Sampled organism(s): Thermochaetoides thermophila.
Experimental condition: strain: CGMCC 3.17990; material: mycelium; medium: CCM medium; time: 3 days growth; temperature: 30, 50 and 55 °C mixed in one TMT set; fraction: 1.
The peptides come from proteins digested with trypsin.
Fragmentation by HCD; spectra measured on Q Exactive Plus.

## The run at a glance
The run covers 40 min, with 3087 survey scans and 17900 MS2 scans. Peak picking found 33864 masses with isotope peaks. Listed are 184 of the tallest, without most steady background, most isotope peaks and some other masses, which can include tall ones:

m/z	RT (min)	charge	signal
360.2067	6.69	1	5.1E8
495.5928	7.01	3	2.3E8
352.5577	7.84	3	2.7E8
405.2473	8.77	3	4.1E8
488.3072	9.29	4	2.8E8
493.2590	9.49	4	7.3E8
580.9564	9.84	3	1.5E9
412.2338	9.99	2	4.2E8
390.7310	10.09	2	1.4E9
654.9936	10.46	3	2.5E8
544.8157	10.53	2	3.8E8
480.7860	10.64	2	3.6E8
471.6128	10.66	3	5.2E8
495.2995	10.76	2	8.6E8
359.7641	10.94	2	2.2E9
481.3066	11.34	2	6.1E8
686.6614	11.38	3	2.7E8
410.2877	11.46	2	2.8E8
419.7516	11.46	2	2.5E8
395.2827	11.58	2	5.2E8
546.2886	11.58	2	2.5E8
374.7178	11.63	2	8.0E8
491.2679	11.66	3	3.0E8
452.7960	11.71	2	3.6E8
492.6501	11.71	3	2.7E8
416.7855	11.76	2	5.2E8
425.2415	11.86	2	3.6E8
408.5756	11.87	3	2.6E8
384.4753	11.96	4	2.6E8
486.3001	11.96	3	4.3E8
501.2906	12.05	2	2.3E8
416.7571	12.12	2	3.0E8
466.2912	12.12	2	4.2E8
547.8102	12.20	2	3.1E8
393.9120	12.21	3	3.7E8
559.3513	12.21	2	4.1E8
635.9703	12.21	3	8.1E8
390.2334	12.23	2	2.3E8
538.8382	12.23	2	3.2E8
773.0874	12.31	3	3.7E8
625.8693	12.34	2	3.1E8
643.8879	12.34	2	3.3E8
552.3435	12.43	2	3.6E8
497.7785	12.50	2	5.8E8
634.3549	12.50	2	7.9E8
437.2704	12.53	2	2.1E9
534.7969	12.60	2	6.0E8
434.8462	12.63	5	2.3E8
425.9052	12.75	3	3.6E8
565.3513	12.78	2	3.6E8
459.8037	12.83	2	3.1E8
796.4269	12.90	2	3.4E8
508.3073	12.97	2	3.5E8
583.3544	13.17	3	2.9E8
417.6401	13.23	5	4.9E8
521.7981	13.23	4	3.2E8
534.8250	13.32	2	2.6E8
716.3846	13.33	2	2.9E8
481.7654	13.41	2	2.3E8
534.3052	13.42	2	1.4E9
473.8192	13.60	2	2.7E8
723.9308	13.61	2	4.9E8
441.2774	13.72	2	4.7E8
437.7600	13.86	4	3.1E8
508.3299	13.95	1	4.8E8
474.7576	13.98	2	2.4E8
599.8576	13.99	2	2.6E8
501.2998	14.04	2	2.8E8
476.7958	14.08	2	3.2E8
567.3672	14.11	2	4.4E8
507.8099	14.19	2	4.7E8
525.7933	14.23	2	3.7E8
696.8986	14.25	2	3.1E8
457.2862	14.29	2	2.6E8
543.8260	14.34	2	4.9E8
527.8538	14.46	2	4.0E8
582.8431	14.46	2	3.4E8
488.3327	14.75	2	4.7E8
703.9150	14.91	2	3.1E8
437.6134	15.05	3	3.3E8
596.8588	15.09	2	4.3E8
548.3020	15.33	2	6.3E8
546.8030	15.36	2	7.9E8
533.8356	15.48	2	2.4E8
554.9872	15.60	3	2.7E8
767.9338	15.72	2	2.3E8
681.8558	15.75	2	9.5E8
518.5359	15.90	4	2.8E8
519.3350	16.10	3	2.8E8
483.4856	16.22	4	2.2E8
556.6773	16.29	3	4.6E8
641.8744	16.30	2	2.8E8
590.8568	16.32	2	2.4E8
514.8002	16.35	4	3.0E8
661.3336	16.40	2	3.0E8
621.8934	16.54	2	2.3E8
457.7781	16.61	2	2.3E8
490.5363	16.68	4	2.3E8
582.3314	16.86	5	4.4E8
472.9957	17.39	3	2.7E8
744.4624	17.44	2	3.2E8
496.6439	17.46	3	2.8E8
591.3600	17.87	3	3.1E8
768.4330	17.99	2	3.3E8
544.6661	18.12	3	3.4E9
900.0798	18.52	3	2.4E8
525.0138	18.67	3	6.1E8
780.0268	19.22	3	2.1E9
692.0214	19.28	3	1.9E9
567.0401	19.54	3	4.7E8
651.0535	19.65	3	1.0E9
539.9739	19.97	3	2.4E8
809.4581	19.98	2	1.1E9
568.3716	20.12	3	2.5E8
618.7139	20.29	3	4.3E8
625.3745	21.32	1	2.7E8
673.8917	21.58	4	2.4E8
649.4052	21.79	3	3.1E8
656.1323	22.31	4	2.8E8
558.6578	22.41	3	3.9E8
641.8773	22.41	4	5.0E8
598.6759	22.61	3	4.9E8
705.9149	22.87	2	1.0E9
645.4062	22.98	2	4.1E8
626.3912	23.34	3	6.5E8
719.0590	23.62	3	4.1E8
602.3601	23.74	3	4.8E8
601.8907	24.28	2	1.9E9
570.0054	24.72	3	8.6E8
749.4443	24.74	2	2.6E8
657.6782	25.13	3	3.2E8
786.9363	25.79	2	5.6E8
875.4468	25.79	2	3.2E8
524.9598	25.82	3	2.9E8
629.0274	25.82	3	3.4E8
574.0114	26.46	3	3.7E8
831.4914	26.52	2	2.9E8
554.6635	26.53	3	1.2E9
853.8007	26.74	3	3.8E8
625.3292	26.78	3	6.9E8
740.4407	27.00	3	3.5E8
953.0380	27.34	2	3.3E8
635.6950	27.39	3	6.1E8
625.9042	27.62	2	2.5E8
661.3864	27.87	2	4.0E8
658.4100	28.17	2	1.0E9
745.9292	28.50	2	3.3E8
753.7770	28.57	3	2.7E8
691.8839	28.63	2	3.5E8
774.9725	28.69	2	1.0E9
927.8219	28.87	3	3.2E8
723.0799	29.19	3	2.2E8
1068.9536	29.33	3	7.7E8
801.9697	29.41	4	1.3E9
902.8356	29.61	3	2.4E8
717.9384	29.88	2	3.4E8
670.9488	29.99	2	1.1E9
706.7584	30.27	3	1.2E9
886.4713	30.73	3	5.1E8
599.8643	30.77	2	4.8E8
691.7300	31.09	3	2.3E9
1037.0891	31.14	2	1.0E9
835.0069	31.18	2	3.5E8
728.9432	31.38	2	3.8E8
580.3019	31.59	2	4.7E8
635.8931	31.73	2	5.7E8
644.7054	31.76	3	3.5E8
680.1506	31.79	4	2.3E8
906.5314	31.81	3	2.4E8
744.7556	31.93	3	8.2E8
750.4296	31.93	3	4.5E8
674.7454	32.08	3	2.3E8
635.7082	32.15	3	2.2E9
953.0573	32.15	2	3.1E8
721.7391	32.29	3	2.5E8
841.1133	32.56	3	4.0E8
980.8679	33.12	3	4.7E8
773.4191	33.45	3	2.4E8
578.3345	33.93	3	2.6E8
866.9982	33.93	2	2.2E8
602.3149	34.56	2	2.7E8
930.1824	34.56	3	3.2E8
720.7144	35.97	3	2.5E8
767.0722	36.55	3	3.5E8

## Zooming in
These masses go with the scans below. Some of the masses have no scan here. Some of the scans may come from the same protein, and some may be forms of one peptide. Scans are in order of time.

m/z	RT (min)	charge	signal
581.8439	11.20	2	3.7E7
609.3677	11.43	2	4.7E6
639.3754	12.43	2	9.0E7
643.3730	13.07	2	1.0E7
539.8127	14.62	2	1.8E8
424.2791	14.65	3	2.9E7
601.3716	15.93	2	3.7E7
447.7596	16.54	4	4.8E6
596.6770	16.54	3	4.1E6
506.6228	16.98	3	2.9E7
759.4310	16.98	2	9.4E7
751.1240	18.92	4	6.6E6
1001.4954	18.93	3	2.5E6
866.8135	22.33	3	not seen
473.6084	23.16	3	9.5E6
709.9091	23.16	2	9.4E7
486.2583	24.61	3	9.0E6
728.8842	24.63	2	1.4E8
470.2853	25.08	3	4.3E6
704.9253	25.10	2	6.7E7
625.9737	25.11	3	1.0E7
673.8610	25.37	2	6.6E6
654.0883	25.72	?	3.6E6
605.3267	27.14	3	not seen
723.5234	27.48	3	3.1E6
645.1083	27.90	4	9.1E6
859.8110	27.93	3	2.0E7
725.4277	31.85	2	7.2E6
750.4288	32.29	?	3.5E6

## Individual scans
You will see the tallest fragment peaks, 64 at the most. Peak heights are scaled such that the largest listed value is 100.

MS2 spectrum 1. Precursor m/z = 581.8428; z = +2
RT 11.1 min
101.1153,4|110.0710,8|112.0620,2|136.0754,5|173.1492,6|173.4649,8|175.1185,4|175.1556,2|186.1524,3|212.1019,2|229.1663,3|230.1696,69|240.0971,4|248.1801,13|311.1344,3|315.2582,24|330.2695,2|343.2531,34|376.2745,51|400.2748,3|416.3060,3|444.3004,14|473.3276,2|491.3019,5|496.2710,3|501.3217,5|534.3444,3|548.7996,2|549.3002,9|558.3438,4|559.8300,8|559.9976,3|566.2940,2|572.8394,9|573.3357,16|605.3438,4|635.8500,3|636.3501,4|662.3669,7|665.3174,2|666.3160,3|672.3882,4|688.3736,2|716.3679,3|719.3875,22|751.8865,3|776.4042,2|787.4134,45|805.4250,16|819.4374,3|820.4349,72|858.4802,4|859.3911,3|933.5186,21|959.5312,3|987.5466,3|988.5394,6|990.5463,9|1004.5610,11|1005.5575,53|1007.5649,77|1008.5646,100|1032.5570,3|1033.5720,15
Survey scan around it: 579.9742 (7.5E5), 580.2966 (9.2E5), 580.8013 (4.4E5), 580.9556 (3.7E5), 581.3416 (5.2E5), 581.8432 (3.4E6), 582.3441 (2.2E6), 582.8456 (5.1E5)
Best hit: [+229.1629]-ITGGNDK[+229.1629] (very strong)
Protein: 40S ribosomal protein S6 (CTHT_0005340, G0RY43, Chaetomium thermophilum)
Marked peaks:
230.1696 → whole tag
315.2582 → a1
343.2531 → b1
376.2745 → y1
416.3060 → a2
444.3004 → b2
473.3276 → a3
491.3019 → y2
501.3217 → b3
558.3438 → b4
572.8394 → p-H2O++
573.3357 → p-NH3++
605.3438 → y3
662.3669 → y4
672.3882 → b5
719.3875 → y5
787.4134 → b6
820.4349 → y6

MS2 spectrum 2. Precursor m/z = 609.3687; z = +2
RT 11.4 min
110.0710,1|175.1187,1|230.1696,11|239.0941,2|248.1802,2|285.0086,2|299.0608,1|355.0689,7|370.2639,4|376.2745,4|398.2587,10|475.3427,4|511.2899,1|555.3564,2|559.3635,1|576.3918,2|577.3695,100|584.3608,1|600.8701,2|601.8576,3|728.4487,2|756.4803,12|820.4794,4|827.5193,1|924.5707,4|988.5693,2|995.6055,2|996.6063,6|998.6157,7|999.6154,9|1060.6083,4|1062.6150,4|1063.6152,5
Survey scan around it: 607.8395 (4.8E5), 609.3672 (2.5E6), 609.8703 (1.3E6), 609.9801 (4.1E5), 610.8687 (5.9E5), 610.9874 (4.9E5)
Best hit: [+229.1629]-PAPM[+15.9949]TVK[+229.1629] (moderate)
Protein: 5-methyltetrahydropteroyltriglutamate--homocysteine S-methyltransferase (CTHT_0023250, G0S4R4, Chaetomium thermophilum), if the peptide is right
Marked peaks:
230.1696 → whole tag
370.2639 → a2
376.2745 → y1
398.2587 → b2
475.3427 → y2
559.3635 → y3-NH3
576.3918 → y3
577.3695 → p-CH4SO++
756.4803 → y5-CH4SO
820.4794 → y5
827.5193 → y6-CH4SO

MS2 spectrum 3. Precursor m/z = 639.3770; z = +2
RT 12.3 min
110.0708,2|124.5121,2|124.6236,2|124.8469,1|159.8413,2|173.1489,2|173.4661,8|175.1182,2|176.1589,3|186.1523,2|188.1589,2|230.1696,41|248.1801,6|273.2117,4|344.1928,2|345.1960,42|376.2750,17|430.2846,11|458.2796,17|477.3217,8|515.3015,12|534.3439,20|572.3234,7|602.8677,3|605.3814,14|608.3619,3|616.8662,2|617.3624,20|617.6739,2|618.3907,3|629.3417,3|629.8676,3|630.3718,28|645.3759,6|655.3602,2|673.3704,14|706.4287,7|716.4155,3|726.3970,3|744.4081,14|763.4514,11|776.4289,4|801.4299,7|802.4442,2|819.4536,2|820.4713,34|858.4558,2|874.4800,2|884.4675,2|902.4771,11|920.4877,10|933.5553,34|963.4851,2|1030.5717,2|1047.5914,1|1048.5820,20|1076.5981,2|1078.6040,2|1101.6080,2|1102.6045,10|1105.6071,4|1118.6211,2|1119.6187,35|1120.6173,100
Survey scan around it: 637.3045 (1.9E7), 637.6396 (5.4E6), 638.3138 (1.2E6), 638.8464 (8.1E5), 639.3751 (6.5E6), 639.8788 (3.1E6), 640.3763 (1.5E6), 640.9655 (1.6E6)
Best hit: [+229.1629]-DLGGTAGTK[+229.1629] (very strong)
Protein: 3-isopropylmalate dehydrogenase (CTHT_0023800, G0S522, Chaetomium thermophilum)
Marked peaks:
230.1696 → whole tag
345.1960 → b1
376.2750 → y1
430.2846 → a2
458.2796 → b2
477.3217 → y2
515.3015 → b3
534.3439 → y3
572.3234 → b4
605.3814 → y4
630.3718 → p-H2O++
645.3759 → a5
655.3602 → b5-H2O
673.3704 → b5
706.4287 → y5
716.4155 → a6
726.3970 → b6-H2O
744.4081 → b6
763.4514 → y6
801.4299 → b7
820.4713 → y7
874.4800 → a8
884.4675 → b8-H2O
902.4771 → b8
933.5553 → y8

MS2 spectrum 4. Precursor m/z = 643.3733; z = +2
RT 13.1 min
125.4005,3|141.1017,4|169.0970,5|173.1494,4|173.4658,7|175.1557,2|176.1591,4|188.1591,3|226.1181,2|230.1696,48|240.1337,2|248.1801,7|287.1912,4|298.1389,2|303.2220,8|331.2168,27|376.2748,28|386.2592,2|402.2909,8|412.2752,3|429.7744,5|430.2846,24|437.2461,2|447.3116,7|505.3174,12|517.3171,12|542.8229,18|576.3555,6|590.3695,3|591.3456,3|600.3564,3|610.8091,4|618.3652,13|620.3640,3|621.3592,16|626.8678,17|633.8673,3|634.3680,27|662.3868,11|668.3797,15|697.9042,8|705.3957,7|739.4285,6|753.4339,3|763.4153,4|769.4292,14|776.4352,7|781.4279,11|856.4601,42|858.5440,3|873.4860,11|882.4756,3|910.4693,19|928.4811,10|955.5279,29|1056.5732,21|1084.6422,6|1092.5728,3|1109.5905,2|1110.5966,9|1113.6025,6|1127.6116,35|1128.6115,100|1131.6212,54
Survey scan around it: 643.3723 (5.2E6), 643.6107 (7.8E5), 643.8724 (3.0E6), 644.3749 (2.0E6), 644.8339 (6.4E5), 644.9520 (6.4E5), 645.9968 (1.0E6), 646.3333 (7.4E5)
Best hit: [+229.1629]-TVSTYEK[+229.1629] (very strong)
Protein: CRAL-TRIO domain-containing protein (CTHT_0037480, G0S7Y8, Chaetomium thermophilum)
Marked peaks:
230.1696 → whole tag
303.2220 → a1
331.2168 → b1
376.2748 → y1
402.2909 → a2
412.2752 → b2-H2O
430.2846 → b2
505.3174 → y2
517.3171 → b3
590.3695 → a4
600.3564 → b4-H2O
618.3652 → b4
634.3680 → p-H2O++
668.3797 → y3
753.4339 → a5
763.4153 → b5-H2O
769.4292 → y4
781.4279 → b5
856.4601 → y5
882.4756 → a6
910.4693 → b6
955.5279 → y6

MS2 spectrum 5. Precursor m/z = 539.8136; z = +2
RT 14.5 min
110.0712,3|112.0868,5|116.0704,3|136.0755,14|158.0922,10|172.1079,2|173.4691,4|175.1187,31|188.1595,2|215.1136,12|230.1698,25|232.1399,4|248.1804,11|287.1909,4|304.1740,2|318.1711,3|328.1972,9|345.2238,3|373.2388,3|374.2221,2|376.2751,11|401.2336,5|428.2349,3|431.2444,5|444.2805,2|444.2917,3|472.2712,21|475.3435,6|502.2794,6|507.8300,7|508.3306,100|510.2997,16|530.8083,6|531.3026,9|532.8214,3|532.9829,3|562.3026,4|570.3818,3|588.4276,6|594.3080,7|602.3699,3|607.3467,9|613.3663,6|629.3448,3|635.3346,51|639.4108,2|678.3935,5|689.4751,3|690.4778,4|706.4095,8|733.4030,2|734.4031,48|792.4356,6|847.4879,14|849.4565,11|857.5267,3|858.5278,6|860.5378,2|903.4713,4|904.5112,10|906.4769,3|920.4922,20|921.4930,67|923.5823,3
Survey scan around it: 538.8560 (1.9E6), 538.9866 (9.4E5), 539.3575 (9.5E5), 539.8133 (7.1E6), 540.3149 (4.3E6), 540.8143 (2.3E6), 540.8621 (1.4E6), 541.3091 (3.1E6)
Best hit: [+229.1629]-GNAYVLGR (very strong)
Protein: Argininosuccinate synthase (CTHT_0016030, G0S254, Chaetomium thermophilum)
Marked peaks:
112.0868 → R-NH3 immonium
136.0755 → Y immonium
158.0922 → y1-NH3
175.1187 → y1
215.1136 → y2-NH3
230.1698 → whole tag
232.1399 → y2
287.1909 → b1
328.1972 → y3-NH3
345.2238 → y3
373.2388 → a2
401.2336 → b2
444.2805 → a3
444.2917 → y4
472.2712 → b3
530.8083 → p-H2O++
531.3026 → p-NH3++
635.3346 → b4
678.3935 → y6
706.4095 → a5
734.4031 → b5
792.4356 → y7
847.4879 → b6
904.5112 → b7

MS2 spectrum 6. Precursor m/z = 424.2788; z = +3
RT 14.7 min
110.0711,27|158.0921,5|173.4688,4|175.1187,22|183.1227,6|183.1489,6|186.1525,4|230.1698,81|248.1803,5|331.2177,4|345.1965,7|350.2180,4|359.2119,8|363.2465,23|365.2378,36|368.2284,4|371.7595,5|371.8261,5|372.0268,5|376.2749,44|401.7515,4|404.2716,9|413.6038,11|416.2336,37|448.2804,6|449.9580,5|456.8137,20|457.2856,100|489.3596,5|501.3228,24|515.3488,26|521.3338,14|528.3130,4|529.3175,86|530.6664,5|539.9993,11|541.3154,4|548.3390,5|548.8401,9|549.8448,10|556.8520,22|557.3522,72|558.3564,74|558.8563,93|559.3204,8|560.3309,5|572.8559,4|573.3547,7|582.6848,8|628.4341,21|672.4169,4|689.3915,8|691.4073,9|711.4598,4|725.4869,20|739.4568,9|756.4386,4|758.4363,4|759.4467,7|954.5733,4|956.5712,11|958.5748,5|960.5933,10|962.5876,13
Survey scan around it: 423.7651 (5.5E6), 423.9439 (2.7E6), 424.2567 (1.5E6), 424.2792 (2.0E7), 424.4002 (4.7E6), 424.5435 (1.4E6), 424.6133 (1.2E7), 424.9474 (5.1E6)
Best hit: [+229.1629]-EGLPLRK[+229.1629] (strong)
Protein: 5-methyltetrahydropteroyltriglutamate--homocysteine S-methyltransferase (CTHT_0023250, G0S4R4, Chaetomium thermophilum)
Marked peaks:
230.1698 → whole tag
331.2177 → a1
359.2119 → b1
363.2465 → y4-NH3++
371.7595 → y4++
376.2749 → y1
416.2336 → b2
448.2804 → b6++
456.8137 → y6++
501.3228 → a3
515.3488 → y2-NH3
529.3175 → b3
628.4341 → y3-NH3
711.4598 → a5
725.4869 → y4-NH3
739.4568 → b5

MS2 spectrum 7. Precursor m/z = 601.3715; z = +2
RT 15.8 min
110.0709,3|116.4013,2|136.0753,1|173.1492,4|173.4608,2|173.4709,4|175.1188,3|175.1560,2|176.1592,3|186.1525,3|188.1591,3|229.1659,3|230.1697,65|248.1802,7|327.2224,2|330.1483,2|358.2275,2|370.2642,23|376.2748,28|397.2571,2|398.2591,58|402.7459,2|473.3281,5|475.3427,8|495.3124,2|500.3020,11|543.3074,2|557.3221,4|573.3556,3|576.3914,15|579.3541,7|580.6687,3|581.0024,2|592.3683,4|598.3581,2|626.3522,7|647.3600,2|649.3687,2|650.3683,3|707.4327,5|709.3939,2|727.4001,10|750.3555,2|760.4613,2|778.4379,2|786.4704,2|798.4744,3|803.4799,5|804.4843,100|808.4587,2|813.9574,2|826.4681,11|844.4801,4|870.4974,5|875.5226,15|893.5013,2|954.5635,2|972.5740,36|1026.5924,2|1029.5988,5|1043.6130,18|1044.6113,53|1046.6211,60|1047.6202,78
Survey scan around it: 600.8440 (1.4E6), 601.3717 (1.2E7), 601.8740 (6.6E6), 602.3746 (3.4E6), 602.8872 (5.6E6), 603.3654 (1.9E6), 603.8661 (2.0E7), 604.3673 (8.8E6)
Best hit: [+229.1629]-PAPMTVK[+229.1629] (very strong)
Protein: 5-methyltetrahydropteroyltriglutamate--homocysteine S-methyltransferase (CTHT_0023250, G0S4R4, Chaetomium thermophilum)
Marked peaks:
230.1697 → whole tag
327.2224 → b1
330.1483 → int PMT
370.2642 → a2
376.2748 → y1
398.2591 → b2
402.7459 → y5++
475.3427 → y2
495.3124 → b3
576.3914 → y3
592.3683 → p-H2O++
598.3581 → a4
626.3522 → b4
707.4327 → y4
709.3939 → b5-H2O
727.4001 → b5
786.4704 → y5-H2O
798.4744 → a6
804.4843 → y5
808.4587 → b6-H2O
826.4681 → b6
875.5226 → y6

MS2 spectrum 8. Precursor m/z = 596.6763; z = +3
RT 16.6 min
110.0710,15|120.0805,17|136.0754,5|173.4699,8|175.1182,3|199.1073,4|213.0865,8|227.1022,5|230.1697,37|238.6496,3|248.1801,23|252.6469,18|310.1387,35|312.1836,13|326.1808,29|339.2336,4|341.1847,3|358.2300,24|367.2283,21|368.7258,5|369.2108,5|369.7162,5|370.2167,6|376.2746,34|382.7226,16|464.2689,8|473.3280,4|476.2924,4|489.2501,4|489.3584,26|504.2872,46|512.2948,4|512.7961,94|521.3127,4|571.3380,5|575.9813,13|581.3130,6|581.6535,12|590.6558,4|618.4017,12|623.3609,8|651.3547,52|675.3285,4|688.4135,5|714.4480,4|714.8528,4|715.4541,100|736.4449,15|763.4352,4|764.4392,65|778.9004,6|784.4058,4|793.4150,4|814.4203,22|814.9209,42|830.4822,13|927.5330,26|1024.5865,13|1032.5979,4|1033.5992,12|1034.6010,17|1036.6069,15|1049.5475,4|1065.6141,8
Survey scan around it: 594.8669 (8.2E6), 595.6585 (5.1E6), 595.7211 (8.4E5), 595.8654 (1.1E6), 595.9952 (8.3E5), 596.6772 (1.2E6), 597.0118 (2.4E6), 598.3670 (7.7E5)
Best hit: [+229.1629]-HHFLPPDPELK[+229.1629] (very strong)
Protein: Uncharacterized protein (CTHT_0057340, G0SCI4, Chaetomium thermophilum)
Marked peaks:
110.0710 → H immonium
120.0805 → F immonium
199.1073 → int PE-CO
213.0865 → int PD
227.1022 → int PE
230.1697 → whole tag
252.6469 → b2++
310.1387 → int PPD
326.1808 → b3++
339.2336 → a1
358.2300 → y4++
367.2283 → b1
376.2746 → y1
382.7226 → b4++
464.2689 → y6++
476.2924 → a2
489.3584 → y2
504.2872 → b2
512.7961 → y7++
618.4017 → y3
623.3609 → a3
651.3547 → b3
715.4541 → y4
736.4449 → a4
764.4392 → b4
830.4822 → y5
927.5330 → y6
1024.5865 → y7

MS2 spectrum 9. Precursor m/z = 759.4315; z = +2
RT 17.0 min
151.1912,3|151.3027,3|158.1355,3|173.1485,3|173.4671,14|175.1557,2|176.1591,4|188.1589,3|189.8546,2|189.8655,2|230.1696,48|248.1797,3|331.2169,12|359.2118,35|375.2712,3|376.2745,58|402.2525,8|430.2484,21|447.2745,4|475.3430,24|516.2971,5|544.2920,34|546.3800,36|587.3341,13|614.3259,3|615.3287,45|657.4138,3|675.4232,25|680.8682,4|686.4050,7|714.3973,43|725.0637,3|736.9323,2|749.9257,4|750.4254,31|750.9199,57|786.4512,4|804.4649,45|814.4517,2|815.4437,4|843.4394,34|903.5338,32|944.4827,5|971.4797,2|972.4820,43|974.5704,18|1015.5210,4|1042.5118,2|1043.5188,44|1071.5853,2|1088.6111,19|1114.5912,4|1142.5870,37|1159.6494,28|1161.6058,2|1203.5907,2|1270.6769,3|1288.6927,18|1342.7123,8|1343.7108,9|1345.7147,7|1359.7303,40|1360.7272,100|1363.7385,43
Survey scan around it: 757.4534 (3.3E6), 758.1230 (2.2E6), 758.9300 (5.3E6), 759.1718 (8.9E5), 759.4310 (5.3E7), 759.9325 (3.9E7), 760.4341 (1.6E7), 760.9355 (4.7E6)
Best hit: [+229.1629]-EANAVEEAVK[+229.1629] (very strong)
Protein: 3-isopropylmalate dehydrogenase (CTHT_0023800, G0S522, Chaetomium thermophilum)
Marked peaks:
230.1696 → whole tag
331.2169 → a1
359.2118 → b1
376.2745 → y1
402.2525 → a2
430.2484 → b2
475.3430 → y2
516.2971 → a3
544.2920 → b3
546.3800 → y3
587.3341 → a4
615.3287 → b4
657.4138 → y4-H2O
675.4232 → y4
686.4050 → a5
714.3973 → b5
750.4254 → p-H2O++
750.9199 → p-NH3++
786.4512 → y5-H2O
804.4649 → y5
815.4437 → a6
843.4394 → b6
903.5338 → y6
944.4827 → a7
972.4820 → b7
974.5704 → y7
1015.5210 → a8
1043.5188 → b8
1071.5853 → y8-NH3
1088.6111 → y8
1114.5912 → a9
1142.5870 → b9
1159.6494 → y9

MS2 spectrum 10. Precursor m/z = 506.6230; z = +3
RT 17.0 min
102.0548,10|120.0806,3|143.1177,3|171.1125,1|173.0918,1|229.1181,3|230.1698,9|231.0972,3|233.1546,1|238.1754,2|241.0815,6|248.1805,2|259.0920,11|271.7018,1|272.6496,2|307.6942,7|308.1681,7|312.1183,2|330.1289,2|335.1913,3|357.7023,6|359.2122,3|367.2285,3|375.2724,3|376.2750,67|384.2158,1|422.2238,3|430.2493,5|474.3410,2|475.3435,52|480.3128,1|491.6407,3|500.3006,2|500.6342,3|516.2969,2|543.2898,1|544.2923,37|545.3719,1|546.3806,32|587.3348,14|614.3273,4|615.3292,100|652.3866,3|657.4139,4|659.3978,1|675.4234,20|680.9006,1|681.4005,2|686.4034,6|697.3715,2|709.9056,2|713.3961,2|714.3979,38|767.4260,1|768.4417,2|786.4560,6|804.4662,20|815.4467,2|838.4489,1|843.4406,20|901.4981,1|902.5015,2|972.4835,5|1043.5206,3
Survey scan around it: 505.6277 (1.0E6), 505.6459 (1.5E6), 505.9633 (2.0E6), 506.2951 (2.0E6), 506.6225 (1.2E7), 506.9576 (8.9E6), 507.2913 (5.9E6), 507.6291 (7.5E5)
The same neutral mass as scan 9, at another charge and at about the same time. The peaks in common include scan 9's b6, b7, b8, y1, y2, y3, y4 and y5.
Best hit: [+229.1629]-EANAVEEAVK[+229.1629] (very strong)
Protein: 3-isopropylmalate dehydrogenase (CTHT_0023800, G0S522, Chaetomium thermophilum)
Marked peaks:
102.0548 → E immonium
143.1177 → int AV-CO
171.1125 → int AV
229.1181 → int VE
230.1698 → whole tag
231.0972 → int EE-CO
238.1754 → y2++
241.0815 → int EE-H2O
259.0920 → int EE
312.1183 → int EEA-H2O
330.1289 → int EEA
359.2122 → b1
376.2750 → y1
430.2493 → b2
475.3435 → y2
516.2969 → a3
544.2923 → b3
546.3806 → y3
587.3348 → a4
615.3292 → b4
657.4139 → y4-H2O
675.4234 → y4
686.4034 → a5
697.3715 → b5-NH3
714.3979 → b5
786.4560 → y5-H2O
804.4662 → y5
815.4467 → a6
843.4406 → b6
972.4835 → b7
1043.5206 → b8

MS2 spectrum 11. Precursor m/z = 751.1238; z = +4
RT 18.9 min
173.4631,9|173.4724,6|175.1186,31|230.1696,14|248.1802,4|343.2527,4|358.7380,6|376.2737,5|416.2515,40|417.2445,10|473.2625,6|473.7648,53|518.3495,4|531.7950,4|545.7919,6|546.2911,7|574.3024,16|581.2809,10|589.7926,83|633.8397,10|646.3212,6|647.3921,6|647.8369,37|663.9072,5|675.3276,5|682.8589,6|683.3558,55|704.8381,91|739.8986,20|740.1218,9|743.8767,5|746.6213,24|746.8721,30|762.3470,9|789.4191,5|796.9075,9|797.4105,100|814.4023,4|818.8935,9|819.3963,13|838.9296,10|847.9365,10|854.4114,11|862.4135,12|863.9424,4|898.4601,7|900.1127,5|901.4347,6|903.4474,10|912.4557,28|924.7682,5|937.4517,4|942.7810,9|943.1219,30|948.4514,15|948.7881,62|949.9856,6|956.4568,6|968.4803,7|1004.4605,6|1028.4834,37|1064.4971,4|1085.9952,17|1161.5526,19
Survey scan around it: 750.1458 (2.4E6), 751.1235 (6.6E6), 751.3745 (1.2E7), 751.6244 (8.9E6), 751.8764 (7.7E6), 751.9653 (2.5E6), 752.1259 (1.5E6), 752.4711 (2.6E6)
Best hit: [+229.1629]-K[+229.1629]EDDGSGFALDTEPYSREEIER (very strong)
Protein: 3-isopropylmalate dehydrogenase (CTHT_0023800, G0S522, Chaetomium thermophilum)
Marked peaks:
175.1186 → y1
230.1696 → whole tag
358.7380 → b2++
416.2515 → b3++
417.2445 → y3
473.7648 → b4++
545.7919 → b6++
546.2911 → y4
574.3024 → b7++
581.2809 → y9-NH3++
589.7926 → y9++
647.8369 → b8++
675.3276 → y5
683.3558 → b9++
704.8381 → y11++
739.8986 → b10++
746.6213 → p-H2O++++
746.8721 → p-NH3++++
762.3470 → y12++
797.4105 → b11++
814.4023 → y6-NH3
818.8935 → y13++
819.3963 → b18+++
838.9296 → b12-H2O++
847.9365 → b12++
854.4114 → y14++
862.4135 → b19+++
900.1127 → b20+++
901.4347 → y7-NH3
903.4474 → b13-H2O++
912.4557 → b13++
943.1219 → b21+++
956.4568 → y16++
1028.4834 → y18++
1064.4971 → y8-NH3
1085.9952 → y19++
1161.5526 → y9-NH3

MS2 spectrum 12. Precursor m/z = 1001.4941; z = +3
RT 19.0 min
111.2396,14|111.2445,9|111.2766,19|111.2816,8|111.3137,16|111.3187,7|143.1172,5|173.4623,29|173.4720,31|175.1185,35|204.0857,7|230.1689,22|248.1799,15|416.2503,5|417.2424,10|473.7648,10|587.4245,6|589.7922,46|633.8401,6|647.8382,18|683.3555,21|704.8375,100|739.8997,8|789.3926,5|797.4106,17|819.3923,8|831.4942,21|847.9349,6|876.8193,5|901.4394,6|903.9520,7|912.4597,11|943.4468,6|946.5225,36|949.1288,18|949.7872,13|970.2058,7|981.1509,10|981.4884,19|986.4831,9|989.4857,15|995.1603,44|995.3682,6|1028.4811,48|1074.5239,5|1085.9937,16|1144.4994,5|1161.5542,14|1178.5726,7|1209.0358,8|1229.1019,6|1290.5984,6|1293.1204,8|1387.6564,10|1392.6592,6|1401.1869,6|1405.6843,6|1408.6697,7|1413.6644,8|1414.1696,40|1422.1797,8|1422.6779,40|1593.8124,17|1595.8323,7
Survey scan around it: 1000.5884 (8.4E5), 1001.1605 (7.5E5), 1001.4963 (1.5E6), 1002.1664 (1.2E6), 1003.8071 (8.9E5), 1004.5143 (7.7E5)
Best hit: [+229.1629]-K[+229.1629]EDDGSGFALDTEPYSREEIER as its M+1 isotope (very strong)
Protein: 3-isopropylmalate dehydrogenase (CTHT_0023800, G0S522, Chaetomium thermophilum)
Marked peaks:
175.1185 → y1
230.1689 → whole tag
416.2503 → b3++
417.2424 → y3
473.7648 → b4++
587.4245 → b1
589.7922 → y9++
647.8382 → b8++
683.3555 → b9++
704.8375 → y11++
739.8997 → b10++
797.4106 → b11++
831.4942 → b3
847.9349 → b12++
901.4394 → y7-NH3
912.4597 → b13++
946.5225 → b4
995.1603 → p-H2O+++
1028.4811 → y18++
1085.9937 → y19++
1161.5542 → y9-NH3
1178.5726 → y9
1290.5984 → y10-NH3
1293.1204 → b19++
1405.6843 → b21-NH3++
1408.6697 → y11
1414.1696 → b21++
1593.8124 → b11

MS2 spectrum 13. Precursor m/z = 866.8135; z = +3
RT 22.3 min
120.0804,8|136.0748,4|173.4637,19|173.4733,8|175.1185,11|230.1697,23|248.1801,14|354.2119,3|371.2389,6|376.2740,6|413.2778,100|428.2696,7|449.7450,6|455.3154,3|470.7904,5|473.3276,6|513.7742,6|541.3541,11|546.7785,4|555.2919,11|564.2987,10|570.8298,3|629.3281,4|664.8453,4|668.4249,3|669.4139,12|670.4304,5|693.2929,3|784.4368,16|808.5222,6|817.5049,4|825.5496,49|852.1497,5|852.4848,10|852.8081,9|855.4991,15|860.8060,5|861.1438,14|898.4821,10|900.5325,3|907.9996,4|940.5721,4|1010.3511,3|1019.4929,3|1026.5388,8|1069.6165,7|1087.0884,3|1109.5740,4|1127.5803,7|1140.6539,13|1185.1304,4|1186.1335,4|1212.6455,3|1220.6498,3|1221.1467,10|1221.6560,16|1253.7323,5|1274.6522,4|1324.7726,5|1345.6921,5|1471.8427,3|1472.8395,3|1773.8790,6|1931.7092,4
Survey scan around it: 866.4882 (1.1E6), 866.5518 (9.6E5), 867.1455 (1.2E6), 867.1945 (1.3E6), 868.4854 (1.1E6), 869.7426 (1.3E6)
Best hit: [+229.1629]-PTLQDNQTFALAEDPK[+229.1629]PVR (very strong)
Protein: 5-methyltetrahydropteroyltriglutamate--homocysteine S-methyltransferase (CTHT_0023250, G0S4R4, Chaetomium thermophilum)
Marked peaks:
120.0804 → F immonium
175.1185 → y1
230.1697 → whole tag
354.2119 → y3-NH3
371.2389 → y3
413.2778 → y5++
428.2696 → b2
455.3154 → int PK[+229.1629]
470.7904 → y6++
541.3541 → b3
570.8298 → y8++
669.4139 → b4
784.4368 → b5
808.5222 → y5-NH3
825.5496 → y5
860.8060 → p-H2O+++
861.1438 → p-NH3+++
898.4821 → b6
907.9996 → y14++
940.5721 → y6
1026.5388 → b7
1069.6165 → y7
1109.5740 → b8-H2O
1127.5803 → b8
1140.6539 → y8
1253.7323 → y9
1274.6522 → b9
1324.7726 → y10
1345.6921 → b10
1471.8427 → y11
1472.8395 → y11 isotope
1773.8790 → b14

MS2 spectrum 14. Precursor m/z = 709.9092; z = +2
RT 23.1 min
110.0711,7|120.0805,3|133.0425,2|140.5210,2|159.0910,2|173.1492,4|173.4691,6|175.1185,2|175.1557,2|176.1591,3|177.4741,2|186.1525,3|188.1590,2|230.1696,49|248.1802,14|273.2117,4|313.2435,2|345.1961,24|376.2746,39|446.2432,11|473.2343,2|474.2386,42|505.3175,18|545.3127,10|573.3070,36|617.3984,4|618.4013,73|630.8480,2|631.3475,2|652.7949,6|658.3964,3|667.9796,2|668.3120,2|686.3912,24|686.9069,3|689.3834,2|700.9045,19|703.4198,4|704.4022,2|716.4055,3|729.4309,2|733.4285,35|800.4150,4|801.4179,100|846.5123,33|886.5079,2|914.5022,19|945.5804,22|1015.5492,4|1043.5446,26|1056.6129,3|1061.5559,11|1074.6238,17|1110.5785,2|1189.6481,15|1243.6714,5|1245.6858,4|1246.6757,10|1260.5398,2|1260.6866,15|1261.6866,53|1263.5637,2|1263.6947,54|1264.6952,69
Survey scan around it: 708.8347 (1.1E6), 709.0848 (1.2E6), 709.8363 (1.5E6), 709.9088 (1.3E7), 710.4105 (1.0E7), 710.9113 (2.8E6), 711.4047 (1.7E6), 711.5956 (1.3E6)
Best hit: [+229.1629]-DEVLDLEK[+229.1629] (very strong)
Protein: 5-methyltetrahydropteroyltriglutamate--homocysteine S-methyltransferase (CTHT_0023250, G0S4R4, Chaetomium thermophilum)
Marked peaks:
230.1696 → whole tag
345.1961 → b1
376.2746 → y1
446.2432 → a2
474.2386 → b2
505.3175 → y2
545.3127 → a3
573.3070 → b3
618.4013 → y3
658.3964 → a4
686.3912 → b4
700.9045 → p-H2O++
716.4055 → y4-NH3
733.4285 → y4
801.4179 → b5
846.5123 → y5
886.5079 → a6
914.5022 → b6
945.5804 → y6
1015.5492 → a7
1043.5446 → b7
1056.6129 → y7-H2O
1074.6238 → y7

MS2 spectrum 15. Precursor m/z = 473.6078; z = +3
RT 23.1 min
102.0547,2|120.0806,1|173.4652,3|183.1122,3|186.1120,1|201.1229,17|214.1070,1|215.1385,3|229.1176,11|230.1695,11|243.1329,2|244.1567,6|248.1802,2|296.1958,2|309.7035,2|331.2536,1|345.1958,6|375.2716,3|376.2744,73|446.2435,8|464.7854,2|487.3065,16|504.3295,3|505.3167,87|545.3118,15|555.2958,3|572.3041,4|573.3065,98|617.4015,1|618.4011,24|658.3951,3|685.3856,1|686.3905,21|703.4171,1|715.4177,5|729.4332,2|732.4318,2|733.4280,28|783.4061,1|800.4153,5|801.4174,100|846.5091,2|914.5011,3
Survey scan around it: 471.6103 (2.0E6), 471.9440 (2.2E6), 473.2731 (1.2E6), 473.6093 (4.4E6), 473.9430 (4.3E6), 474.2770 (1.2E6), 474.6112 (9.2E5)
The same neutral mass as scan 14, in a different charge state and at about the same time. Recurring here: scan 14's b4, b5, b6, y1, y2, y3, y4 and y5.
Best hit: [+229.1629]-DEVLDLEK[+229.1629] (very strong)
Protein: 5-methyltetrahydropteroyltriglutamate--homocysteine S-methyltransferase (CTHT_0023250, G0S4R4, Chaetomium thermophilum)
Marked peaks:
102.0547 → E immonium
201.1229 → int EV-CO
215.1385 → int LE-CO
229.1176 → int EV
230.1695 → whole tag
243.1329 → int LE
244.1567 → y2-H2O++
309.7035 → y3++
345.1958 → b1
376.2744 → y1
446.2435 → a2
487.3065 → y2-H2O
505.3167 → y2
545.3118 → a3
555.2958 → b3-H2O
573.3065 → b3
618.4011 → y3
658.3951 → a4
686.3905 → b4
715.4177 → y4-H2O
733.4280 → y4
783.4061 → b5-H2O
801.4174 → b5
846.5091 → y5
914.5011 → b6

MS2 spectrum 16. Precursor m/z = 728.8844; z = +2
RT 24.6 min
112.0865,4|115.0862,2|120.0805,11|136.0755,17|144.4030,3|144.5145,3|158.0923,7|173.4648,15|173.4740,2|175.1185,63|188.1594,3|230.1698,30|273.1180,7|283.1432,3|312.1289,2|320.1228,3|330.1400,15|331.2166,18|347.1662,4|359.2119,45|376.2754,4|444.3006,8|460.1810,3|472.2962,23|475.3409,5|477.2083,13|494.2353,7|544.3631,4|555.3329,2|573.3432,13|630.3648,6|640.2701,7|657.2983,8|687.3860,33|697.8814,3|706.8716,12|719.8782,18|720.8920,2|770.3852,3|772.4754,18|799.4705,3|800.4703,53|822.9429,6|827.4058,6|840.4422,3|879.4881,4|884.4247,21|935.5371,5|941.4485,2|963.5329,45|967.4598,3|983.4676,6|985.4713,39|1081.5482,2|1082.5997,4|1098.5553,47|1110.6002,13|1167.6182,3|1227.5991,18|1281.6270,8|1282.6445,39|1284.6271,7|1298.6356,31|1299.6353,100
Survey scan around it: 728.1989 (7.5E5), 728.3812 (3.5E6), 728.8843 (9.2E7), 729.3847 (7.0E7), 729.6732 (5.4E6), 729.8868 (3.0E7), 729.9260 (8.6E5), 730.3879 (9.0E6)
Best hit: [+229.1629]-ELTGGIYFGDR (very strong)
Protein: 3-isopropylmalate dehydrogenase (CTHT_0023800, G0S522, Chaetomium thermophilum)
Marked peaks:
112.0865 → R-NH3 immonium
120.0805 → F immonium
136.0755 → Y immonium
158.0923 → y1-NH3
175.1185 → y1
230.1698 → whole tag
273.1180 → y2-NH3
320.1228 → int FGD
330.1400 → y3-NH3
331.2166 → a1
347.1662 → y3
359.2119 → b1
444.3006 → a2
472.2962 → b2
477.2083 → y4-NH3
494.2353 → y4
555.3329 → b3-H2O
573.3432 → b3
630.3648 → b4
640.2701 → y5-NH3
657.2983 → y5
687.3860 → b5
719.8782 → p-H2O++
770.3852 → y6
772.4754 → a6
800.4703 → b6
827.4058 → y7
884.4247 → y8
935.5371 → a7
963.5329 → b7
967.4598 → y9-H2O
985.4713 → y9
1082.5997 → a8
1098.5553 → y10
1110.6002 → b8
1167.6182 → b9
1282.6445 → b10

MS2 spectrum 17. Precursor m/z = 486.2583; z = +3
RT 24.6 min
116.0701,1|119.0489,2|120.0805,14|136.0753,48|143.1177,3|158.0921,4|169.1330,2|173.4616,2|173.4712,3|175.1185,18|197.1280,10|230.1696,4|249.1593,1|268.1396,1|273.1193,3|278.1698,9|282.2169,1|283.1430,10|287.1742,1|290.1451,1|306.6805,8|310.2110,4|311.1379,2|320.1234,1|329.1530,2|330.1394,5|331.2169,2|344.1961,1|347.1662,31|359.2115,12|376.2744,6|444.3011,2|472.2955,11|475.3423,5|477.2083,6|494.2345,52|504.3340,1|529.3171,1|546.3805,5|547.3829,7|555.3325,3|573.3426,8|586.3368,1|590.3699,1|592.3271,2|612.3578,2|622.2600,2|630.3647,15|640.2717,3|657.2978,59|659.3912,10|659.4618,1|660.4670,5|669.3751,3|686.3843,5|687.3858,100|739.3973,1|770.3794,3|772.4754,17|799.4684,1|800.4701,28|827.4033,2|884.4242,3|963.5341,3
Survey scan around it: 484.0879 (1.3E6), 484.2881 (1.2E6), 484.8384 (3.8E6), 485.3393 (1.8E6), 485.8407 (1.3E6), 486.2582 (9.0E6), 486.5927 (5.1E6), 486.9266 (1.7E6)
The same neutral mass as scan 16, in a different charge state and at about the same time. Shared peaks include scan 16's b7, y1, y3, y4, y5, y6, y7 and y8.
Best hit: [+229.1629]-ELTGGIYFGDR (very strong)
Protein: 3-isopropylmalate dehydrogenase (CTHT_0023800, G0S522, Chaetomium thermophilum)
Marked peaks:
120.0805 → F immonium
136.0753 → Y immonium
158.0921 → y1-NH3
175.1185 → y1
230.1696 → whole tag
273.1193 → y2-NH3
283.1430 → int YF-CO
290.1451 → y2
311.1379 → int YF
320.1234 → int FGD
329.1530 → y5++
330.1394 → y3-NH3
331.2169 → a1
347.1662 → y3
359.2115 → b1
444.3011 → a2
472.2955 → b2
477.2083 → y4-NH3
494.2345 → y4
555.3325 → b3-H2O
573.3426 → b3
612.3578 → b4-H2O
630.3647 → b4
640.2717 → y5-NH3
657.2978 → y5
659.3912 → a5
669.3751 → b5-H2O
687.3858 → b5
770.3794 → y6
772.4754 → a6
800.4701 → b6
827.4033 → y7
884.4242 → y8
963.5341 → b7

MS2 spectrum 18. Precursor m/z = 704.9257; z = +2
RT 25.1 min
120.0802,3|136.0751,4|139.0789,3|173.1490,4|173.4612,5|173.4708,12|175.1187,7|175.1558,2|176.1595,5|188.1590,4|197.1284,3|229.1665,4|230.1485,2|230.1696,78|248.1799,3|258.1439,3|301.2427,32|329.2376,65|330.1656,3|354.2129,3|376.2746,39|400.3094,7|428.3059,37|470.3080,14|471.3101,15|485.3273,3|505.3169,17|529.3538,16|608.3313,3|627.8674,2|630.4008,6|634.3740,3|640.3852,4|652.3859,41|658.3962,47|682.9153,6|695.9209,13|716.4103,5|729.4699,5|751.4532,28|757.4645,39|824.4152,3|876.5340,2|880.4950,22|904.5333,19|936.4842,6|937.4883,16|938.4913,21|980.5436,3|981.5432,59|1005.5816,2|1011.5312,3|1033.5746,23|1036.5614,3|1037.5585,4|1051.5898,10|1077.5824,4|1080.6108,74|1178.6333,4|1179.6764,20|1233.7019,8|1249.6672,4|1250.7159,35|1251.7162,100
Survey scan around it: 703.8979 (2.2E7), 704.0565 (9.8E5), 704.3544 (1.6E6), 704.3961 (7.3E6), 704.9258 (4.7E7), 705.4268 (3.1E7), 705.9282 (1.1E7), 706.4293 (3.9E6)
Best hit: [+229.1629]-VVTEVFEK[+229.1629] (very strong)
Protein: 3-isopropylmalate dehydrogenase (CTHT_0023800, G0S522, Chaetomium thermophilum)
Marked peaks:
120.0802 → F immonium
230.1696 → whole tag
301.2427 → a1
329.2376 → b1
330.1656 → int VTE
376.2746 → y1
400.3094 → a2
428.3059 → b2
505.3169 → y2
529.3538 → b3
630.4008 → a4
634.3740 → y3-H2O
640.3852 → b4-H2O
652.3859 → y3
658.3962 → b4
695.9209 → p-H2O++
729.4699 → a5
751.4532 → y4
757.4645 → b5
876.5340 → a6
880.4950 → y5
904.5333 → b6
981.5432 → y6
1005.5816 → a7
1033.5746 → b7
1080.6108 → y7

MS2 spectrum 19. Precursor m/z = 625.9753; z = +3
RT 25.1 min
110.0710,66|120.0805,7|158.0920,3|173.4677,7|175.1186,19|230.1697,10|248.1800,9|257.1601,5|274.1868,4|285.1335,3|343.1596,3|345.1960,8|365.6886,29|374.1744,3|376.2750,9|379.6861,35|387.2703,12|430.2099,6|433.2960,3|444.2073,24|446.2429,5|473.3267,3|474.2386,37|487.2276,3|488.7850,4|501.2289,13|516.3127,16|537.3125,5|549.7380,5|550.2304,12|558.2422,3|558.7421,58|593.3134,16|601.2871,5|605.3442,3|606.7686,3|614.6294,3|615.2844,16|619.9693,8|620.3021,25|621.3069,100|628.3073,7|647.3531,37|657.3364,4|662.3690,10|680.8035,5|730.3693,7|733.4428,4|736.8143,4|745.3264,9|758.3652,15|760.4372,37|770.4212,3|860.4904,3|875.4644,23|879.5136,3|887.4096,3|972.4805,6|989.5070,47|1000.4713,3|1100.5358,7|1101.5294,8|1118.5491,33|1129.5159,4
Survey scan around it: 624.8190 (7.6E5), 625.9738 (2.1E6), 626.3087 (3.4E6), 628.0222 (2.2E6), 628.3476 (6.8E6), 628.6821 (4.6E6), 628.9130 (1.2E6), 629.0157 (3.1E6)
Best hit: [+229.1629]-DEFHENDLMEIVR (very strong)
Protein: Argininosuccinate synthase (CTHT_0016030, G0S254, Chaetomium thermophilum)
Marked peaks:
110.0710 → H immonium
120.0805 → F immonium
158.0920 → y1-NH3
175.1186 → y1
230.1697 → whole tag
257.1601 → y2-NH3
274.1868 → y2
285.1335 → int FH
343.1596 → int NDL
345.1960 → b1
374.1744 → int LME
379.6861 → b4++
387.2703 → y3
444.2073 → b5++
446.2429 → a2
474.2386 → b2
501.2289 → b6++
516.3127 → y4
549.7380 → b7-H2O++
550.2304 → b7-NH3++
558.7421 → b7++
593.3134 → a3
606.7686 → b8-NH3++
615.2844 → b8++
619.9693 → p-H2O+++
620.3021 → p-NH3+++
621.3069 → b3
628.3073 → y10++
647.3531 → y5
680.8035 → b9++
730.3693 → a4
736.8143 → b10-NH3++
745.3264 → b10++
758.3652 → b4
760.4372 → y6
875.4644 → y7
887.4096 → b5
972.4805 → y8-NH3
989.5070 → y8
1100.5358 → y9-H2O
1101.5294 → y9-NH3
1118.5491 → y9

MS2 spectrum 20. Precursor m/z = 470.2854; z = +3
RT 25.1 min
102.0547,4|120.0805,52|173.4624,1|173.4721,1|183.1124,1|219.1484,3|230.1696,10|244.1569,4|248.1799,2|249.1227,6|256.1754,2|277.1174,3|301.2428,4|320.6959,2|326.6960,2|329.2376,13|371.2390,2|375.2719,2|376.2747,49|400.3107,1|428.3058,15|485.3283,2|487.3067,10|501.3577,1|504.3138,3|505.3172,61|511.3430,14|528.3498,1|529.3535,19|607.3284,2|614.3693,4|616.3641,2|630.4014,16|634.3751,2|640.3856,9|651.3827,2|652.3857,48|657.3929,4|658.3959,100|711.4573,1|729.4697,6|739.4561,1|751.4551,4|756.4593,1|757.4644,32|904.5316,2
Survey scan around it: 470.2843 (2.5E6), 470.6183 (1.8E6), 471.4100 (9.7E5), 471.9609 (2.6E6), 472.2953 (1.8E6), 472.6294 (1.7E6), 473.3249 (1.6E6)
The same neutral mass as scan 18, in a different charge state and at about the same time. Shared peaks include scan 18's b3, b4, b5, b6, y1, y2, y3 and y4.
Best hit: [+229.1629]-VVTEVFEK[+229.1629] (very strong)
Protein: 3-isopropylmalate dehydrogenase (CTHT_0023800, G0S522, Chaetomium thermophilum)
Marked peaks:
102.0547 → E immonium
120.0805 → F immonium
230.1696 → whole tag
244.1569 → y2-H2O++
249.1227 → int FE-CO
277.1174 → int FE
301.2428 → a1
326.6960 → y3++
329.2376 → b1
376.2747 → y1
400.3107 → a2
428.3058 → b2
487.3067 → y2-H2O
501.3577 → a3
505.3172 → y2
511.3430 → b3-H2O
529.3535 → b3
630.4014 → a4
634.3751 → y3-H2O
640.3856 → b4-H2O
652.3857 → y3
658.3959 → b4
729.4697 → a5
739.4561 → b5-H2O
751.4551 → y4
757.4644 → b5
904.5316 → b6

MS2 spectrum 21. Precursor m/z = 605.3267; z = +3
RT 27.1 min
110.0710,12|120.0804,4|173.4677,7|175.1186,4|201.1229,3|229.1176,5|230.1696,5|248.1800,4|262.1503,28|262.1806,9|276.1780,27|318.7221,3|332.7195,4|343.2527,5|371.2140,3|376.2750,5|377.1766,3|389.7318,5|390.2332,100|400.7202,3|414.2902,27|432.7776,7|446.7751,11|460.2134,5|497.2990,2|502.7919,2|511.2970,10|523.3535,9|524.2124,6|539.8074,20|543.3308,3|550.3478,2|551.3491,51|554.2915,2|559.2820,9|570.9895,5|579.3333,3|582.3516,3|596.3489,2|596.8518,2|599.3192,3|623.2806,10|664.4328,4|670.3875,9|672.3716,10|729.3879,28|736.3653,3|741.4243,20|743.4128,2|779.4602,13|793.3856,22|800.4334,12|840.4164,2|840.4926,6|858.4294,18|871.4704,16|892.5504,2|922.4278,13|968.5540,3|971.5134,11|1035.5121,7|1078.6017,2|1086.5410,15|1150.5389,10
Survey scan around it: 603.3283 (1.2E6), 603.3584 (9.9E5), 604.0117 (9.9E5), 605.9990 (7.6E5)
Best hit: [+229.1629]-LAHIDLEGLVM[+15.9949]DSR (very strong)
Protein: Argininosuccinate synthase (CTHT_0016030, G0S254, Chaetomium thermophilum)
Marked peaks:
110.0710 → H immonium
175.1186 → y1
201.1229 → int ID-CO
229.1176 → int ID
230.1696 → whole tag
262.1503 → y2
276.1780 → b3++
332.7195 → b4++
343.2527 → b1
377.1766 → y3
390.2332 → b5++
414.2902 → b2
446.7751 → b6++
460.2134 → y4-CH4SO
511.2970 → b7++
523.3535 → a3
524.2124 → y4
539.8074 → b8++
551.3491 → b3
559.2820 → y5-CH4SO
596.3489 → b9++
596.8518 → b9++ isotope
599.3192 → p-H2O+++
623.2806 → y5
664.4328 → b4
729.3879 → y7-CH4SO
736.3653 → y6
779.4602 → b5
793.3856 → y7
858.4294 → y8-CH4SO
892.5504 → b6
922.4278 → y8
971.5134 → y9-CH4SO
1035.5121 → y9
1078.6017 → b8
1086.5410 → y10-CH4SO
1150.5389 → y10

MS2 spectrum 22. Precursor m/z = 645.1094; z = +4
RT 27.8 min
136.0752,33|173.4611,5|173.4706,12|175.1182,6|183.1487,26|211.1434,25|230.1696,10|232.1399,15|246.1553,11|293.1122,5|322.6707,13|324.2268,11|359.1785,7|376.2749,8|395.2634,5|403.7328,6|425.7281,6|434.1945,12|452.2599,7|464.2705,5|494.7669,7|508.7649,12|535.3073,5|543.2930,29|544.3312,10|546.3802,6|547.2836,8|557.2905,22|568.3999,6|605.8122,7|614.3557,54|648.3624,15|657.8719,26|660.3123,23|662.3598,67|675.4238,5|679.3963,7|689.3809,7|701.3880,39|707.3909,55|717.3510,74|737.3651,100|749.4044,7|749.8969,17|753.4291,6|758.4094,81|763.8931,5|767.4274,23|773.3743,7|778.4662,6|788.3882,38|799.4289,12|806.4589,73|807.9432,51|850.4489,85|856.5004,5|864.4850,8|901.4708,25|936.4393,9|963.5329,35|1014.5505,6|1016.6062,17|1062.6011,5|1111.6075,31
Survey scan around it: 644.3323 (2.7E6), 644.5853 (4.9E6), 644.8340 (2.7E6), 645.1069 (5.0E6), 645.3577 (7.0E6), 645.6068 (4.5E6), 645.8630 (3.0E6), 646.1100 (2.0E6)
Best hit: [+229.1629]-SFASDLLVNSSPLK[+229.1629]PEVC[+57.0215]R (very strong)
Protein: 3-isopropylmalate dehydrogenase (CTHT_0023800, G0S522, Chaetomium thermophilum)
Marked peaks:
175.1182 → y1
183.1487 → int PL-CO
211.1434 → int PL
230.1696 → whole tag
464.2705 → b2
535.3073 → b3
568.3999 → int PLK[+229.1629]
614.3557 → y8++
657.8719 → y9++
660.3123 → y5
701.3880 → y10++
737.3651 → b5
749.4044 → y11-H2O++
749.8969 → y11-NH3++
758.4094 → y11++
799.4289 → y12-NH3++
807.9432 → y12++
850.4489 → b6
864.4850 → y13++
963.5329 → b7
1062.6011 → b8

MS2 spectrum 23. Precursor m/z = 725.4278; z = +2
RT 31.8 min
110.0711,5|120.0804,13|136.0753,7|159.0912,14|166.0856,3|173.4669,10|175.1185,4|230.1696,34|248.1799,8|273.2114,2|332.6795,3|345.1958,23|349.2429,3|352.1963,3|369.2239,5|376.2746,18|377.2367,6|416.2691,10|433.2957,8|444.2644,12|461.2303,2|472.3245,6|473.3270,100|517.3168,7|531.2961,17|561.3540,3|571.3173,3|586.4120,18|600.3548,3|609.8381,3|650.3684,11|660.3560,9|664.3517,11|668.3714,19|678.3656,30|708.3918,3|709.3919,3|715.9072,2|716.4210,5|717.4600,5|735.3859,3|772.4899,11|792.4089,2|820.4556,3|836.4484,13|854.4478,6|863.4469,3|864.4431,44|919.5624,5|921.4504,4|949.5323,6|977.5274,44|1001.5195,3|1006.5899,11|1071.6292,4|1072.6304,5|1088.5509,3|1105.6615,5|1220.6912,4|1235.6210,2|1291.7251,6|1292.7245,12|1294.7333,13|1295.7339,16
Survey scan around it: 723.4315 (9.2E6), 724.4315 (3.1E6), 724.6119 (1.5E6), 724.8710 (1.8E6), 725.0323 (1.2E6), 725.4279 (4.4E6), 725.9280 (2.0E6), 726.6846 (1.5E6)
Best hit: [+229.1629]-DVSFWLPK[+229.1629] (very strong)
Protein: Argininosuccinate synthase (CTHT_0016030, G0S254, Chaetomium thermophilum)
Marked peaks:
120.0804 → F immonium
159.0912 → W immonium
230.1696 → whole tag
345.1958 → b1
376.2746 → y1
416.2691 → a2
444.2644 → b2
473.3270 → y2
531.2961 → b3
586.4120 → y3
650.3684 → a4
660.3560 → b4-H2O
678.3656 → b4
716.4210 → p-H2O++
772.4899 → y4
836.4484 → a5
864.4431 → b5
919.5624 → y5
949.5323 → a6
977.5274 → b6
1006.5899 → y6
1105.6615 → y7

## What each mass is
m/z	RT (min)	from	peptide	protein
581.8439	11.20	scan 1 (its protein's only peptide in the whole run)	[+229.1629]-ITGGNDK[+229.1629]	40S ribosomal protein S6 (G0RY43) (rests on one peptide)
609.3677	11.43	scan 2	[+229.1629]-PAPM[+15.9949]TVK[+229.1629] (uncertain)	5-methyltetrahydropteroyltriglutamate--homocysteine S-methyltransferase (G0S4R4), if the peptide is right
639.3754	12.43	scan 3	[+229.1629]-DLGGTAGTK[+229.1629]	3-isopropylmalate dehydrogenase (G0S522)
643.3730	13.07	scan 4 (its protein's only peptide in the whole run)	[+229.1629]-TVSTYEK[+229.1629]	CRAL-TRIO domain-containing protein (G0S7Y8) (rests on one peptide)
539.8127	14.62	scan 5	[+229.1629]-GNAYVLGR	Argininosuccinate synthase (G0S254)
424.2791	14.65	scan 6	[+229.1629]-EGLPLRK[+229.1629]	5-methyltetrahydropteroyltriglutamate--homocysteine S-methyltransferase (G0S4R4)
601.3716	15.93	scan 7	[+229.1629]-PAPMTVK[+229.1629]	5-methyltetrahydropteroyltriglutamate--homocysteine S-methyltransferase (G0S4R4)
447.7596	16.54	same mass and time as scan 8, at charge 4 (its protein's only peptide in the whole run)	[+229.1629]-HHFLPPDPELK[+229.1629]	Uncharacterized protein (G0SCI4) (rests on one peptide)
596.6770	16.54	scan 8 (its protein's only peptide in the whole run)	[+229.1629]-HHFLPPDPELK[+229.1629]	Uncharacterized protein (G0SCI4) (rests on one peptide)
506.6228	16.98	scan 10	[+229.1629]-EANAVEEAVK[+229.1629]	3-isopropylmalate dehydrogenase (G0S522)
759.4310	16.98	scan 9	[+229.1629]-EANAVEEAVK[+229.1629]	3-isopropylmalate dehydrogenase (G0S522)
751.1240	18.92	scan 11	[+229.1629]-K[+229.1629]EDDGSGFALDTEPYSREEIER	3-isopropylmalate dehydrogenase (G0S522)
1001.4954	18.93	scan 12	[+229.1629]-K[+229.1629]EDDGSGFALDTEPYSREEIER as its M+1 isotope	3-isopropylmalate dehydrogenase (G0S522)
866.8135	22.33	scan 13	[+229.1629]-PTLQDNQTFALAEDPK[+229.1629]PVR	5-methyltetrahydropteroyltriglutamate--homocysteine S-methyltransferase (G0S4R4)
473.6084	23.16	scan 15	[+229.1629]-DEVLDLEK[+229.1629]	5-methyltetrahydropteroyltriglutamate--homocysteine S-methyltransferase (G0S4R4)
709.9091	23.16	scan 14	[+229.1629]-DEVLDLEK[+229.1629]	5-methyltetrahydropteroyltriglutamate--homocysteine S-methyltransferase (G0S4R4)
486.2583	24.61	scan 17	[+229.1629]-ELTGGIYFGDR	3-isopropylmalate dehydrogenase (G0S522)
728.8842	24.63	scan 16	[+229.1629]-ELTGGIYFGDR	3-isopropylmalate dehydrogenase (G0S522)
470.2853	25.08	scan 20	[+229.1629]-VVTEVFEK[+229.1629]	3-isopropylmalate dehydrogenase (G0S522)
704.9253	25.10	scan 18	[+229.1629]-VVTEVFEK[+229.1629]	3-isopropylmalate dehydrogenase (G0S522)
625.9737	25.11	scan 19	[+229.1629]-DEFHENDLMEIVR	Argininosuccinate synthase (G0S254)
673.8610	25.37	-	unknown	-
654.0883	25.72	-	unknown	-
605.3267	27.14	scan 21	[+229.1629]-LAHIDLEGLVM[+15.9949]DSR	Argininosuccinate synthase (G0S254)
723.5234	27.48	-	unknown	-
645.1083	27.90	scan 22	[+229.1629]-SFASDLLVNSSPLK[+229.1629]PEVC[+57.0215]R	3-isopropylmalate dehydrogenase (G0S522)
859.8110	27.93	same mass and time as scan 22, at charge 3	[+229.1629]-SFASDLLVNSSPLK[+229.1629]PEVC[+57.0215]R	3-isopropylmalate dehydrogenase (G0S522)
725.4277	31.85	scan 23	[+229.1629]-DVSFWLPK[+229.1629]	Argininosuccinate synthase (G0S254)
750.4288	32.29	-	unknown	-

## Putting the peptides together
- Scans 3, 9, 10, 11, 12, 16, 17, 18, 20 and 22: 6 peptides of 3-isopropylmalate dehydrogenase (CTHT_0023800, G0S522, Chaetomium thermophilum). These scans cover residues 898-916, 925-957, 993-1000, 1111-1120 and 1131-1139 of its 1155 residues.
- Scans 5, 19, 21 and 23: 4 peptides of Argininosuccinate synthase (CTHT_0016030, G0S254, Chaetomium thermophilum). These scans cover residues 315-328, 380-387 and 897-917 of its 981 residues.
- Scans 6, 7, 13, 14 and 15: 4 peptides of 5-methyltetrahydropteroyltriglutamate--homocysteine S-methyltransferase (CTHT_0023250, G0S4R4, Chaetomium thermophilum). These scans cover residues 126-144, 539-545, 593-600 and 615-621 of its 769 residues. Scan 2 may belong here too.